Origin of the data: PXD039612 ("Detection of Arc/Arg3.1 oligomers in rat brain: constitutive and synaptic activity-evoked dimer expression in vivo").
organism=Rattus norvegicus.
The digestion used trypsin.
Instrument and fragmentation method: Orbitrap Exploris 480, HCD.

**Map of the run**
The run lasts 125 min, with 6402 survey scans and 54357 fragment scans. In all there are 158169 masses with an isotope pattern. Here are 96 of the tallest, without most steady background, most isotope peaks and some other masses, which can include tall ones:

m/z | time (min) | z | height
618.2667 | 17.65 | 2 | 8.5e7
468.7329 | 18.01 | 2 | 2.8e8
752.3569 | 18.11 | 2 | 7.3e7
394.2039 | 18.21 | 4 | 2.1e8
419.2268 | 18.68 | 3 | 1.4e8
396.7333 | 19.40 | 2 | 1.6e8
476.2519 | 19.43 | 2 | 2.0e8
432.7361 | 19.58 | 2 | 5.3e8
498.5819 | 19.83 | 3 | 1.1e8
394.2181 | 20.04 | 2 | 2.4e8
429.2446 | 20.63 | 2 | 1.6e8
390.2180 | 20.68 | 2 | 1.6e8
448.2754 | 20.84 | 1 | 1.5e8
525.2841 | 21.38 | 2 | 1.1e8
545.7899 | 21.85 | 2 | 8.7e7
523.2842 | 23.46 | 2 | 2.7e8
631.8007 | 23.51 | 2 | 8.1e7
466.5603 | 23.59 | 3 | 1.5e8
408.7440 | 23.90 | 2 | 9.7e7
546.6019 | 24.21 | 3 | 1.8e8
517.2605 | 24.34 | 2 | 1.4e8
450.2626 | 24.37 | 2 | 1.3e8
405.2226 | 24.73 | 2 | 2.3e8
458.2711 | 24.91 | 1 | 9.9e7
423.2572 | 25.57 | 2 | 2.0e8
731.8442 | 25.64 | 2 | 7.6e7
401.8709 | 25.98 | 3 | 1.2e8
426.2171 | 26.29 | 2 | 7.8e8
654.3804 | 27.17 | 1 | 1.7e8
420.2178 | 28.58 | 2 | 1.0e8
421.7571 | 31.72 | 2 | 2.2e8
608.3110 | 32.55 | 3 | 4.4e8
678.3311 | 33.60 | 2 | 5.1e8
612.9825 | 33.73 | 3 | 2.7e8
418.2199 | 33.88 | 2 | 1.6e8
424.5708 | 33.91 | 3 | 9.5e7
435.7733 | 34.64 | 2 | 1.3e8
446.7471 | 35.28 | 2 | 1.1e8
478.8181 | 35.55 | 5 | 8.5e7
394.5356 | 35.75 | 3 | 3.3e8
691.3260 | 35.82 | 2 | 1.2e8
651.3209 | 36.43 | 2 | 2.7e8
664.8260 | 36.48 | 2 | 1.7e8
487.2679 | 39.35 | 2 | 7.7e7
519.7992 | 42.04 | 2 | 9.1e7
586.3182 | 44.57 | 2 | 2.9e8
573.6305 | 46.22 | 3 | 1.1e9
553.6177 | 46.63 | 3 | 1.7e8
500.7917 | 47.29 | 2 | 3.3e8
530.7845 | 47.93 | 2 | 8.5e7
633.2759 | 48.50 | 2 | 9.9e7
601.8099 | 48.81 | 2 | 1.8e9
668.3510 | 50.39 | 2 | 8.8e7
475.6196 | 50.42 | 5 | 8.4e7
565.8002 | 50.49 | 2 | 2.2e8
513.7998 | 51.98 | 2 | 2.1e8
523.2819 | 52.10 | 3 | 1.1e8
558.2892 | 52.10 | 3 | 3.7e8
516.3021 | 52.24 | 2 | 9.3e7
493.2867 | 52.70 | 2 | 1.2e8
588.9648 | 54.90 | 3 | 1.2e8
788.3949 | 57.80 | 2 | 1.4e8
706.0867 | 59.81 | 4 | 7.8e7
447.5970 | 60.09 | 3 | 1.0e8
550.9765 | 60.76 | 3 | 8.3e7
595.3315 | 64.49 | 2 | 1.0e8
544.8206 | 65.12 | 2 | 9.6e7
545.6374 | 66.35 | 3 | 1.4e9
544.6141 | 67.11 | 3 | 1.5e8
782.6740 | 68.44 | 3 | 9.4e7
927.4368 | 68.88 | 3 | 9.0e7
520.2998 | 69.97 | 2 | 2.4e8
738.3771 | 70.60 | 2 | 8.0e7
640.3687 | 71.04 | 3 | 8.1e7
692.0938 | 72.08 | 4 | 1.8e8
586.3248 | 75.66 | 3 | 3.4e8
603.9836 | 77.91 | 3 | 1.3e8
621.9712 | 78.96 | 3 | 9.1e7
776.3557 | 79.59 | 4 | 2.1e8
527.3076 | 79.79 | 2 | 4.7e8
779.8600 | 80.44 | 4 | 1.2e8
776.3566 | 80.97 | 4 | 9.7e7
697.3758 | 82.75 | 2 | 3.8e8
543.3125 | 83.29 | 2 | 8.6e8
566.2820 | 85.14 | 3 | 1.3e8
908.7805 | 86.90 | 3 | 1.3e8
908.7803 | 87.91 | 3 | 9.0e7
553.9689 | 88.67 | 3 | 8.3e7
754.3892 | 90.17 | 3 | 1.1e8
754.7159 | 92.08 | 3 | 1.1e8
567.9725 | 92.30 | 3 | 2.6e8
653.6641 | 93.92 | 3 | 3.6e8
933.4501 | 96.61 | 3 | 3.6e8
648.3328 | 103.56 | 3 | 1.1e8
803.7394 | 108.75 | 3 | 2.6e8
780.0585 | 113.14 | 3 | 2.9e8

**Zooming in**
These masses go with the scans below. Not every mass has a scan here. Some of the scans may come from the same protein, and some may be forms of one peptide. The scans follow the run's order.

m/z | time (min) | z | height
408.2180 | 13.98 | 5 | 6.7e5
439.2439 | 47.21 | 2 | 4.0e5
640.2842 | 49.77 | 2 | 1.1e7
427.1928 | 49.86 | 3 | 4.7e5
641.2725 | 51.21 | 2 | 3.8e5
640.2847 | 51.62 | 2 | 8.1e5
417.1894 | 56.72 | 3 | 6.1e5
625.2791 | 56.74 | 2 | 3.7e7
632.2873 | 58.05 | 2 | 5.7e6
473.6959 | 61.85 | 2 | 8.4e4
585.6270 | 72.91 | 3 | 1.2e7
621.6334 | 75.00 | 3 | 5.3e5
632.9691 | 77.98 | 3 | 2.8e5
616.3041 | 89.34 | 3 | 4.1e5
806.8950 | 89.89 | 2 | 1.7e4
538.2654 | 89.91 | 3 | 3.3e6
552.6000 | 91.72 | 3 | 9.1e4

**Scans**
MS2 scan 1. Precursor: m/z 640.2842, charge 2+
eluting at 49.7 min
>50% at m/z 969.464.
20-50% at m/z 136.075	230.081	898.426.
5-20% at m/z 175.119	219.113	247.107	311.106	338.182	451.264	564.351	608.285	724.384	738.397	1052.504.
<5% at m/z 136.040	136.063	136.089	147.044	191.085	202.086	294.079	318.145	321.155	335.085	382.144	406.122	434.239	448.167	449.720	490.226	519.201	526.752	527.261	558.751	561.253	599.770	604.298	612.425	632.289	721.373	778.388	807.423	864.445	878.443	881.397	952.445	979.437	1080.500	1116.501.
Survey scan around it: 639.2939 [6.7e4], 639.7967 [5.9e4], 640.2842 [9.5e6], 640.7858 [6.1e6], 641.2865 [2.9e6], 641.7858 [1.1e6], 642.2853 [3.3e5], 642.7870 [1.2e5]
Matched peaks: {"175.119": "y1 +R", "338.182": "y2 +Y", "451.264": "y3 +L", "564.351": "y4 +L", "738.397": "y5 +C[+71.0371]", "898.426": "y6 +C[+57.0215]", "449.720": "y6 2+", "969.464": "y7 +A", "1116.501": "y8 +M[+15.9949]", "558.751": "y8 2+", "311.106": "b2 +YM[+15.9949]", "382.144": "b3 +A", "321.155": "y2-NH3", "434.239": "y3-NH3", "721.373": "y5-NH3", "881.397": "y6-NH3", "952.445": "y7-NH3", "1052.504": "y8-CH4SO", "526.752": "y8-CH4SO 2+", "247.107": "b2-CH4SO", "318.145": "b3-CH4SO", "608.285": "precursor-CH4SO 2+", "335.085": "int(C[+57.0215]C[+71.0371])", "406.122": "int(AC[+57.0215]C[+71.0371])", "448.167": "int(C[+57.0215]C[+71.0371]L)", "561.253": "int(C[+57.0215]C[+71.0371]LL)", "136.075": "Imm-Y"}
Best candidate: YM[+15.9949]AC[+57.0215]C[+71.0371]LLYR, probability 90%
From: Tubulin alpha-1A chain (Tuba1a, P68370) (or a close relative)

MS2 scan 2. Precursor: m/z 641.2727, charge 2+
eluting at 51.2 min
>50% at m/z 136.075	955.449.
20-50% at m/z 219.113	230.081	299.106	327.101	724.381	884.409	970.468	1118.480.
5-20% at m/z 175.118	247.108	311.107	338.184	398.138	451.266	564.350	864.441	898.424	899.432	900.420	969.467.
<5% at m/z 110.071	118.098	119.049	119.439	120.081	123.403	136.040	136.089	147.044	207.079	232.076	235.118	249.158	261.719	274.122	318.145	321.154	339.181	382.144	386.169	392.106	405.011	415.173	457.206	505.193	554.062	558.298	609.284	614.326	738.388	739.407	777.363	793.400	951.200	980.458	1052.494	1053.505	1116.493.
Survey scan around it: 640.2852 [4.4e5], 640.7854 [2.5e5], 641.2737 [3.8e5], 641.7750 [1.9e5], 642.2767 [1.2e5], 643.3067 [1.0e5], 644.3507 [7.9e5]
Relative to scan 1, this peptide measures about 1.98 Da heavier. Shared peaks include that scan's y1, y2, y3 and y4. Shifted by that mass: that scan's y8 to 1118.480.
Matched peaks: {"175.118": "y1 +R", "338.184": "y2 +Y", "451.266": "y3 +L", "564.350": "y4 +L", "724.381": "y5 +C[+57.0215]", "884.409": "y6 +C[+57.0215]", "955.449": "y7 +A", "1118.480": "y8 +M[+31.9898]", "327.101": "b2 +YM[+31.9898]", "398.138": "b3 +A", "321.154": "y2-NH3", "299.106": "a2", "232.076": "int(AC[+57.0215])", "274.122": "int(C[+57.0215]L)", "392.106": "int(AC[+57.0215]C[+57.0215])", "505.193": "int(AC[+57.0215]C[+57.0215]L)", "136.075": "Imm-Y"}
Best candidate: YM[+31.9898]AC[+57.0215]C[+57.0215]LLYR, probability 90%
From: Tubulin alpha-1A chain (Tuba1a, P68370) (or a close relative)

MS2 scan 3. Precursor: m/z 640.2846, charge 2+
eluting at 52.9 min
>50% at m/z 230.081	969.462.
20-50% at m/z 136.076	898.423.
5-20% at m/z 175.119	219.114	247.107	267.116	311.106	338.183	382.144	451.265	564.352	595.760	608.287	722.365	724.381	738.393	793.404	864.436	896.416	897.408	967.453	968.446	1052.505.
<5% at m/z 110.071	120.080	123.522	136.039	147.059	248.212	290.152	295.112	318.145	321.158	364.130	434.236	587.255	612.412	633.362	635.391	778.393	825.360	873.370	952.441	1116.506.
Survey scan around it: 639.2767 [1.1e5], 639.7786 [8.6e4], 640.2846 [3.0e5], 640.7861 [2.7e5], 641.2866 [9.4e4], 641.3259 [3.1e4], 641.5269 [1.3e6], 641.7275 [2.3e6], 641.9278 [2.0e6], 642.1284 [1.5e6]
The same precursor as scan 1, but 3 min later. A modification may sit on another residue here, which would move the fragments between the two sites. Shared peaks include that scan's b3, y1, y2, y3, y4, y6, y7 and y8.
Matched peaks: {"175.119": "y1 +R", "338.183": "y2 +Y", "451.265": "y3 +L", "564.352": "y4 +L", "724.381": "y5 +C[+57.0215]", "898.423": "y6 +C[+71.0371]", "969.462": "y7 +A", "1116.506": "y8 +M[+15.9949]", "311.106": "b2 +YM[+15.9949]", "382.144": "b3 +A", "321.158": "y2-NH3", "434.236": "y3-NH3", "952.441": "y7-NH3", "1052.505": "y8-CH4SO", "247.107": "b2-CH4SO", "318.145": "b3-CH4SO", "364.130": "b3-H2O", "608.287": "precursor-CH4SO 2+", "136.076": "Imm-Y"}
Best candidate: YM[+15.9949]AC[+71.0371]C[+57.0215]LLYR, probability 90%
From: Tubulin alpha-1A chain (Tuba1a, P68370) (or a close relative)

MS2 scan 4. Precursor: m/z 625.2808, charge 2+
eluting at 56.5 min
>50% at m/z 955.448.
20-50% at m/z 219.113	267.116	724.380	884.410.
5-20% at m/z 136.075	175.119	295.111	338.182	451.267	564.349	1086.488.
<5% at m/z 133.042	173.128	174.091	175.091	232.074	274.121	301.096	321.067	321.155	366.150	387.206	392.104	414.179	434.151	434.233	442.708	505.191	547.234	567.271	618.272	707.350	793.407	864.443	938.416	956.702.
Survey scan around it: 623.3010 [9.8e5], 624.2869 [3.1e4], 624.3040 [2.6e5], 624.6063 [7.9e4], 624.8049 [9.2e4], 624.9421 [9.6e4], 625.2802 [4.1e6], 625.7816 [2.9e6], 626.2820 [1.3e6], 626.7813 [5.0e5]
Compared with scan 2, this peptide measures about 31.98 Da lighter. The peaks in common include scan 2's y1, y2, y3, y4, y5, y6 and y7. Shifted by that mass: scan 2's b2 to 295.111, b3 to 366.150, y8 to 1086.488.
Matched peaks: {"175.119": "y1 +R", "338.182": "y2 +Y", "451.267": "y3 +L", "564.349": "y4 +L", "724.380": "y5 +C[+57.0215]", "884.410": "y6 +C[+57.0215]", "442.708": "y6 2+", "955.448": "y7 +A", "1086.488": "y8 +M", "295.111": "b2 +YM", "366.150": "b3 +A", "321.155": "y2-NH3", "707.350": "y5-NH3", "938.416": "y7-NH3", "267.116": "a2", "232.074": "int(AC[+57.0215])", "274.121": "int(C[+57.0215]L)", "321.067": "int(C[+57.0215]C[+57.0215])", "387.206": "int(C[+57.0215]LL)", "392.104": "int(AC[+57.0215]C[+57.0215])", "434.151": "int(C[+57.0215]C[+57.0215]L)", "505.191": "int(AC[+57.0215]C[+57.0215]L)", "547.234": "int(C[+57.0215]C[+57.0215]LL)", "133.042": "Imm-C(cam)", "136.075": "Imm-Y"}
Best candidate: YMAC[+57.0215]C[+57.0215]LLYR, probability 99%
From: Tubulin alpha-1A chain (Tuba1a, P68370) (or a close relative)

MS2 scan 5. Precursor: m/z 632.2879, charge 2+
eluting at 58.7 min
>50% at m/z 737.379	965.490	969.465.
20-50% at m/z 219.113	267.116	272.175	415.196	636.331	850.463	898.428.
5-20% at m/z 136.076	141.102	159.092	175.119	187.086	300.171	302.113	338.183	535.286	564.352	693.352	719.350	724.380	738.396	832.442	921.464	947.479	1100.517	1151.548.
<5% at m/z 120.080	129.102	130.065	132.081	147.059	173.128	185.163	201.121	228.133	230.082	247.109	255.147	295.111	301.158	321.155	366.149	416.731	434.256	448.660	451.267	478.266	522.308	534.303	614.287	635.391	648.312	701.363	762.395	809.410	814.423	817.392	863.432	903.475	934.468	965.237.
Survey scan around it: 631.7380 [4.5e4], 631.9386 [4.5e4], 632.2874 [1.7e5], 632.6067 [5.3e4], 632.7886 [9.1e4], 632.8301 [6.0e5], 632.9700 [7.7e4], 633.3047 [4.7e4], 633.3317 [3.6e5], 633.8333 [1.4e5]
Compared with scan 4, this peptide measures about 14.01 Da heavier. Shared peaks include that scan's b2, b3, y1, y2, y3, y4 and y5. Shifted by that mass: scan 4's y6 to 898.428, y7 to 969.465, y8 to 1100.517.
Matched peaks: {"175.119": "y1 +R", "338.183": "y2 +Y", "451.267": "y3 +L", "564.352": "y4 +L", "724.380": "y5 +C[+57.0215]", "898.428": "y6 +C[+71.0371]", "969.465": "y7 +A", "1100.517": "y8 +M", "295.111": "b2 +YM", "366.149": "b3 +A", "321.155": "y2-NH3", "267.116": "a2", "136.076": "Imm-Y"}
Best candidate: YMAC[+71.0371]C[+57.0215]LLYR, probability 90%
From: Tubulin alpha-1A chain (Tuba1a, P68370) (or a close relative)

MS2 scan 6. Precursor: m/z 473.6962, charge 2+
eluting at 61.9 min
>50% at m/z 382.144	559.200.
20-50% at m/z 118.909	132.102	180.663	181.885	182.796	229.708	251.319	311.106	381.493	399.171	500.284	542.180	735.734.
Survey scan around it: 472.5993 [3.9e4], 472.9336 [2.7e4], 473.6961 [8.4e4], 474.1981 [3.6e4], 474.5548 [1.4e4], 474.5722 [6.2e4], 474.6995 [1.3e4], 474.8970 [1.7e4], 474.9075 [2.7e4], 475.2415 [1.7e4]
Matched peaks: {"132.102": "y1 +L", "311.106": "b2 +YM[+15.9949]", "382.144": "b3 +A", "542.180": "b4 +C[+57.0215]"}
Best candidate: YM[+15.9949]AC[+57.0215]C[+57.0215]LL, probability 98%
From: Tubulin alpha-1A chain (Tuba1a, P68370) (or a close relative)

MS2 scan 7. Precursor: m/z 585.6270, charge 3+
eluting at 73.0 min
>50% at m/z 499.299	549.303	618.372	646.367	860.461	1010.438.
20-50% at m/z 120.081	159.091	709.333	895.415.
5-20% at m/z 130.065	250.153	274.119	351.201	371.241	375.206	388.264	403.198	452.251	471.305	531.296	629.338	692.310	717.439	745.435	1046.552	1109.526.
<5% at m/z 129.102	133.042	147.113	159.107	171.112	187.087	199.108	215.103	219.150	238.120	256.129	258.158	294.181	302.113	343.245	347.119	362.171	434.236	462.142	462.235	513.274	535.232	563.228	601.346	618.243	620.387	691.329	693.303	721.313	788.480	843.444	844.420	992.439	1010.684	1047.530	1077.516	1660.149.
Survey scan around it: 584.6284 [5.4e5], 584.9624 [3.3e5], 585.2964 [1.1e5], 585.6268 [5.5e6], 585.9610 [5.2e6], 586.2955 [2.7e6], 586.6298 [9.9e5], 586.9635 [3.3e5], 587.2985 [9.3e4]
Matched peaks: {"147.113": "y1 +K", "294.181": "y2 +F", "351.201": "y3 +G", "452.251": "y4 +T", "549.303": "y5 +P", "709.333": "y6 +C[+57.0215]", "895.415": "y7 +W", "1010.438": "y8 +D", "258.158": "b2 +RT", "371.241": "b3 +I", "499.299": "b4 +Q", "250.153": "b4 2+", "646.367": "b5 +F", "745.435": "b6 +V", "860.461": "b7 +D", "1046.552": "b8 +W", "129.102": "y1-H2O", "434.236": "y4-H2O", "531.296": "y5-H2O", "691.329": "y6-H2O", "692.310": "y6-NH3", "992.439": "y8-H2O", "629.338": "b5-NH3", "843.444": "b7-NH3", "343.245": "a3", "471.305": "a4", "618.372": "a5", "717.439": "a6", "171.112": "int(PT-CO)", "199.108": "int(PT)", "215.103": "int(VD)", "238.120": "int(PTG-H2O)", "256.129": "int(PTG)", "274.119": "int(DW-CO)", "302.113": "int(DW)", "347.119": "int(WC[+57.0215])", "362.171": "int(FVD)", "403.198": "int(PTGF)", "462.142": "int(DWC[+57.0215])", "120.081": "Imm-F", "133.042": "Imm-C(cam)", "159.091": "Imm-W"}
Best candidate: RTIQFVDWC[+57.0215]PTGFK, probability 99%
From: Tubulin alpha-1A chain (Tuba1a, P68370) (or a close relative)

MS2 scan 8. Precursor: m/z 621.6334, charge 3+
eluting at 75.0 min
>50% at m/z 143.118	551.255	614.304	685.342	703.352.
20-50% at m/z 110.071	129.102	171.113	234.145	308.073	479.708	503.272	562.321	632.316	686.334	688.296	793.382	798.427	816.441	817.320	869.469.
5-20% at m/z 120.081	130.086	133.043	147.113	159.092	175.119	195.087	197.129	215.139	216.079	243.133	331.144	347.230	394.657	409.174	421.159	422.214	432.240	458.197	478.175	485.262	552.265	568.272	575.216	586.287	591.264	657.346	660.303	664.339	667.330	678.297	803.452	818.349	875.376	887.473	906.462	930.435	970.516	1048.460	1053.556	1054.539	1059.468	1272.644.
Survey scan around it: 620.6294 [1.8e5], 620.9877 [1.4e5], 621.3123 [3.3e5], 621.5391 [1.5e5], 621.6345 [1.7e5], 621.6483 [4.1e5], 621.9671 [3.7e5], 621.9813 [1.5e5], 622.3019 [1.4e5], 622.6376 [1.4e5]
Matched peaks: {"175.119": "y1 +R", "432.240": "y3 +WA", "503.272": "y4 +A", "632.316": "y5 +E", "703.352": "y6 +A", "816.441": "y7 +I", "887.473": "y8 +A", "970.516": "y9 +T[-18.0106]", "1272.644": "y12 +SNT", "171.113": "b2 +AV", "331.144": "b3 +C[+57.0215]", "478.175": "b4 +M[+15.9949]", "591.264": "b5 +L", "678.297": "b6 +S", "485.262": "y4-H2O", "614.304": "y5-H2O", "685.342": "y6-H2O", "686.334": "y6-NH3", "798.427": "y7-H2O", "869.469": "y8-H2O", "1053.556": "y10-H2O", "1054.539": "y10-NH3", "875.376": "b8-H2O", "143.118": "a2", "308.073": "int(C[+57.0215]M[+15.9949])", "421.159": "int(C[+57.0215]M[+15.9949]L)", "133.043": "Imm-C(cam)", "159.092": "Imm-W"}
Best candidate: AVC[+57.0215]M[+15.9949]LSNTT[-18.0106]AIAEAWAR, probability 65%; else AVC[+57.0215]M[+15.9949]LSNT[-18.0106]TAIAEAWAR, probability 15%; else AVC[+57.0215]M[+15.9949]LSNTTAIAE[-18.0106]AWAR, probability 5%
Same sequence; the site is what is uncertain.
From: Tubulin alpha-1A chain (Tuba1a, P68370) (or a close relative)

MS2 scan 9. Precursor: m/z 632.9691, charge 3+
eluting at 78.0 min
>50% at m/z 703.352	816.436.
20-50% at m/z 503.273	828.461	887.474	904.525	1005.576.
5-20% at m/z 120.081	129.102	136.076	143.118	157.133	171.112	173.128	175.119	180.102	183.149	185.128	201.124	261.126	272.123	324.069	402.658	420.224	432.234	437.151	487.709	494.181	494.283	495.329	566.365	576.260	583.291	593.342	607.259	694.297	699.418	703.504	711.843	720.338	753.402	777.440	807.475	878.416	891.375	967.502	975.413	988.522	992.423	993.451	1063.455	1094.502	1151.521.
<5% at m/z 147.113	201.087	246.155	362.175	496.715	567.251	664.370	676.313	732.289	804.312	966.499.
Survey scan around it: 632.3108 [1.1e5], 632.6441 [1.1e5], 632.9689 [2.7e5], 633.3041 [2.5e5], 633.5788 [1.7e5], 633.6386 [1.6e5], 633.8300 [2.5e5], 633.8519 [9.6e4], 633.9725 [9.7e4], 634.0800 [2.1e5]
Matched peaks: {"175.119": "y1 +R", "246.155": "y2 +A", "432.234": "y3 +W", "503.273": "y4 +A", "703.352": "y6 +AE", "816.436": "y7 +I", "887.474": "y8 +A", "988.522": "y9 +T", "171.112": "b2 +AV", "607.259": "b5 +C[+57.0215]M[+31.9898]L", "694.297": "b6 +S", "891.375": "b8-H2O", "992.423": "b9-H2O", "1063.455": "b10-H2O", "143.118": "a2", "157.133": "int(AI-CO)", "173.128": "int(LS-CO)", "185.128": "int(AI)", "201.087": "int(AE)", "201.124": "int(LS)", "272.123": "int(AEA)", "324.069": "int(C[+57.0215]M[+31.9898])", "437.151": "int(C[+57.0215]M[+31.9898]L)"}
Best candidate: AVC[+57.0215]M[+31.9898]LSNTTAIAEAWAR, probability 90%
From: Tubulin alpha-1A chain (Tuba1a, P68370) (or a close relative)

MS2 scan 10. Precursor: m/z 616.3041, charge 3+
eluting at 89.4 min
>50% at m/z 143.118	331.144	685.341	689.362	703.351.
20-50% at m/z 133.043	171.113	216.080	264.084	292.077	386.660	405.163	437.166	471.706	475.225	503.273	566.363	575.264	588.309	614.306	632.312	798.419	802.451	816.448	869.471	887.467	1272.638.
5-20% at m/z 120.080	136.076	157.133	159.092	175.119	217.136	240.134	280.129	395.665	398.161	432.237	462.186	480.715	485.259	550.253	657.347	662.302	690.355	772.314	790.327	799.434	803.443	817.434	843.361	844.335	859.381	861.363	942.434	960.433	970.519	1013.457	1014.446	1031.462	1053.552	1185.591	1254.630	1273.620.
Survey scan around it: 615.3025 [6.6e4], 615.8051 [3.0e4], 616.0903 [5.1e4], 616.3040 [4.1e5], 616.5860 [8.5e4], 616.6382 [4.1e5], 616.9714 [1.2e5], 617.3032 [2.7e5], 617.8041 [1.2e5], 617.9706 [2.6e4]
Relative to scan 9, the neutral mass is about 50.00 Da lighter. Shared peaks include scan 9's b2, y1, y3, y4, y6, y7 and y8.
Matched peaks: {"175.119": "y1 +R", "432.237": "y3 +WA", "503.273": "y4 +A", "632.312": "y5 +E", "703.351": "y6 +A", "816.448": "y7 +I", "887.467": "y8 +A", "970.519": "y9 +T[-18.0106]", "1185.591": "y11 +NT", "1272.638": "y12 +S", "171.113": "b2 +AV", "331.144": "b3 +C[+57.0215]", "462.186": "b4 +M", "575.264": "b5 +L", "662.302": "b6 +S", "960.433": "b9 +NTT[-18.0106]", "1031.462": "b10 +A", "485.259": "y4-H2O", "614.306": "y5-H2O", "685.341": "y6-H2O", "798.419": "y7-H2O", "869.471": "y8-H2O", "1053.552": "y10-H2O", "1254.630": "y12-H2O", "859.381": "b8-H2O", "942.434": "b9-H2O", "1013.457": "b10-H2O", "1014.446": "b10-NH3", "143.118": "a2", "264.084": "int(C[+57.0215]M-CO)", "292.077": "int(C[+57.0215]M)", "405.163": "int(C[+57.0215]ML)", "133.043": "Imm-C(cam)", "159.092": "Imm-W"}
Best candidate: AVC[+57.0215]MLSNTT[-18.0106]AIAEAWAR, probability 75%; else AVC[+57.0215]MLSNT[-18.0106]TAIAEAWAR, probability 15%
Same sequence; the site is what is uncertain.
From: Tubulin alpha-1A chain (Tuba1a, P68370) (or a close relative)

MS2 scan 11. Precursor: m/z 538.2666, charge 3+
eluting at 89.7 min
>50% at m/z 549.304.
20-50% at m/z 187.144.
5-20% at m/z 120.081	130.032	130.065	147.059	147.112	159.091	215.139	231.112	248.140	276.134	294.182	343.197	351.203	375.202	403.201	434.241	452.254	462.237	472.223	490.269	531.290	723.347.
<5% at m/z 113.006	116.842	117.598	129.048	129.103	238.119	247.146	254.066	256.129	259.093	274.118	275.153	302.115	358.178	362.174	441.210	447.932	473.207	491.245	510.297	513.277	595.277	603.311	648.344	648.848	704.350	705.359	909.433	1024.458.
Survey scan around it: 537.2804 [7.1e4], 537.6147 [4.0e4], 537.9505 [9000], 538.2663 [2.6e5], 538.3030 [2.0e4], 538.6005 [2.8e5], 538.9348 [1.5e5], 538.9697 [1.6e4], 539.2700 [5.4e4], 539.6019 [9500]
Against scan 7, this peptide measures about 142.08 Da lighter. Recurring here: that scan's y1, y2, y3, y4 and y5.
Matched peaks: {"147.112": "y1 +K", "294.182": "y2 +F", "351.203": "y3 +G", "452.254": "y4 +T", "549.304": "y5 +P", "275.153": "y5 2+", "723.347": "y6 +C[+71.0371]", "362.174": "y6 2+", "909.433": "y7 +W", "1024.458": "y8 +D", "215.139": "b2 +TI", "343.197": "b3 +Q", "490.269": "b4 +F", "704.350": "b6 +VD", "129.103": "y1-H2O", "434.241": "y4-H2O", "531.290": "y5-H2O", "187.144": "a2", "238.119": "int(PTG-H2O)", "247.146": "int(FV)", "248.140": "int(QF-CO)", "256.129": "int(PTG)", "274.118": "int(DW-CO)", "276.134": "int(QF)", "302.115": "int(DW)", "375.202": "int(QFV)", "403.201": "int(PTGF)", "120.081": "Imm-F", "159.091": "Imm-W"}
Best candidate: TIQFVDWC[+71.0371]PTGFK, probability 90%
From: Tubulin alpha-1A chain (Tuba1a, P68370) (or a close relative)

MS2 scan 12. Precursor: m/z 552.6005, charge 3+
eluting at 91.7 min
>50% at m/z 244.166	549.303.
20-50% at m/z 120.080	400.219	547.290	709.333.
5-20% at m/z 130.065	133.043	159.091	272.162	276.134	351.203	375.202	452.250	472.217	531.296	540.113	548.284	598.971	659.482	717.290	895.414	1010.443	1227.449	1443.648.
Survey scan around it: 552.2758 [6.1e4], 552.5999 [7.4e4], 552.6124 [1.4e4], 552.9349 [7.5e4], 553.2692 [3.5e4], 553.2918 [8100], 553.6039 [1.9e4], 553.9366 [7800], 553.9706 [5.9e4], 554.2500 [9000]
Against scan 11, this peptide measures about 43.00 Da heavier. The peaks in common include scan 11's y3, y4 and y5.
Matched peaks: {"351.203": "y3 +GFK", "452.250": "y4 +T", "549.303": "y5 +P", "709.333": "y6 +C[+57.0215]", "895.414": "y7 +W", "1010.443": "y8 +D", "272.162": "b2 +[+57.0215]-TI", "400.219": "b3 +Q", "547.290": "b4 +F", "531.296": "y5-H2O", "244.166": "a2", "276.134": "int(QF)", "375.202": "int(QFV)", "120.080": "Imm-F", "133.043": "Imm-C(cam)", "159.091": "Imm-W"}
Best candidate: [+57.0215]-TIQFVDWC[+57.0215]PTGFK, probability 75%
From: Tubulin alpha-1A chain (Tuba1a, P68370) (or a close relative), if the peptide is right

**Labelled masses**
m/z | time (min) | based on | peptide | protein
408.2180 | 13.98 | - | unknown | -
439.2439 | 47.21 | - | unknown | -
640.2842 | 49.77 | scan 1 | YM[+15.9949]AC[+57.0215]C[+71.0371]LLYR | Tuba1a (or a close relative)
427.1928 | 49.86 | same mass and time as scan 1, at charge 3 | YM[+15.9949]AC[+57.0215]C[+71.0371]LLYR | Tuba1a (or a close relative)
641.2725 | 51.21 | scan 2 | YM[+31.9898]AC[+57.0215]C[+57.0215]LLYR | Tuba1a (or a close relative)
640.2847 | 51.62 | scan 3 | YM[+15.9949]AC[+71.0371]C[+57.0215]LLYR | Tuba1a (or a close relative)
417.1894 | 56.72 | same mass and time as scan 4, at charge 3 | YMAC[+57.0215]C[+57.0215]LLYR | Tuba1a (or a close relative)
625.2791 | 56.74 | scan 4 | YMAC[+57.0215]C[+57.0215]LLYR | Tuba1a (or a close relative)
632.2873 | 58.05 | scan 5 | YMAC[+71.0371]C[+57.0215]LLYR | Tuba1a (or a close relative)
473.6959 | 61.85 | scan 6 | YM[+15.9949]AC[+57.0215]C[+57.0215]LL | Tuba1a (or a close relative)
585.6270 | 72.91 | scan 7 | RTIQFVDWC[+57.0215]PTGFK | Tuba1a (or a close relative)
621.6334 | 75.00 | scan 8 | AVC[+57.0215]M[+15.9949]LSNTT[-18.0106]AIAEAWAR (site uncertain) | Tuba1a (or a close relative)
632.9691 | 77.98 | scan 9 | AVC[+57.0215]M[+31.9898]LSNTTAIAEAWAR | Tuba1a (or a close relative)
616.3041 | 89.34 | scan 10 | AVC[+57.0215]MLSNTT[-18.0106]AIAEAWAR (site uncertain) | Tuba1a (or a close relative)
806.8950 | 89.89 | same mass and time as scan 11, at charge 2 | TIQFVDWC[+71.0371]PTGFK | Tuba1a (or a close relative)
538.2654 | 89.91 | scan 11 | TIQFVDWC[+71.0371]PTGFK | Tuba1a (or a close relative)
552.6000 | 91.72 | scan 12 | [+57.0215]-TIQFVDWC[+57.0215]PTGFK (uncertain) | Tuba1a (or a close relative), if the peptide is right

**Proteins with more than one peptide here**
- Scans 1, 2, 3, 4, 5, 6, 7, 8, 9, 10 and 11: 5 peptides of Tubulin alpha-1A chain (Tuba1a, P68370). These scans cover residues 312-320, 339-352 and 374-390 of its 451 residues. Each could also come from a close relative. Scan 12 may belong here too.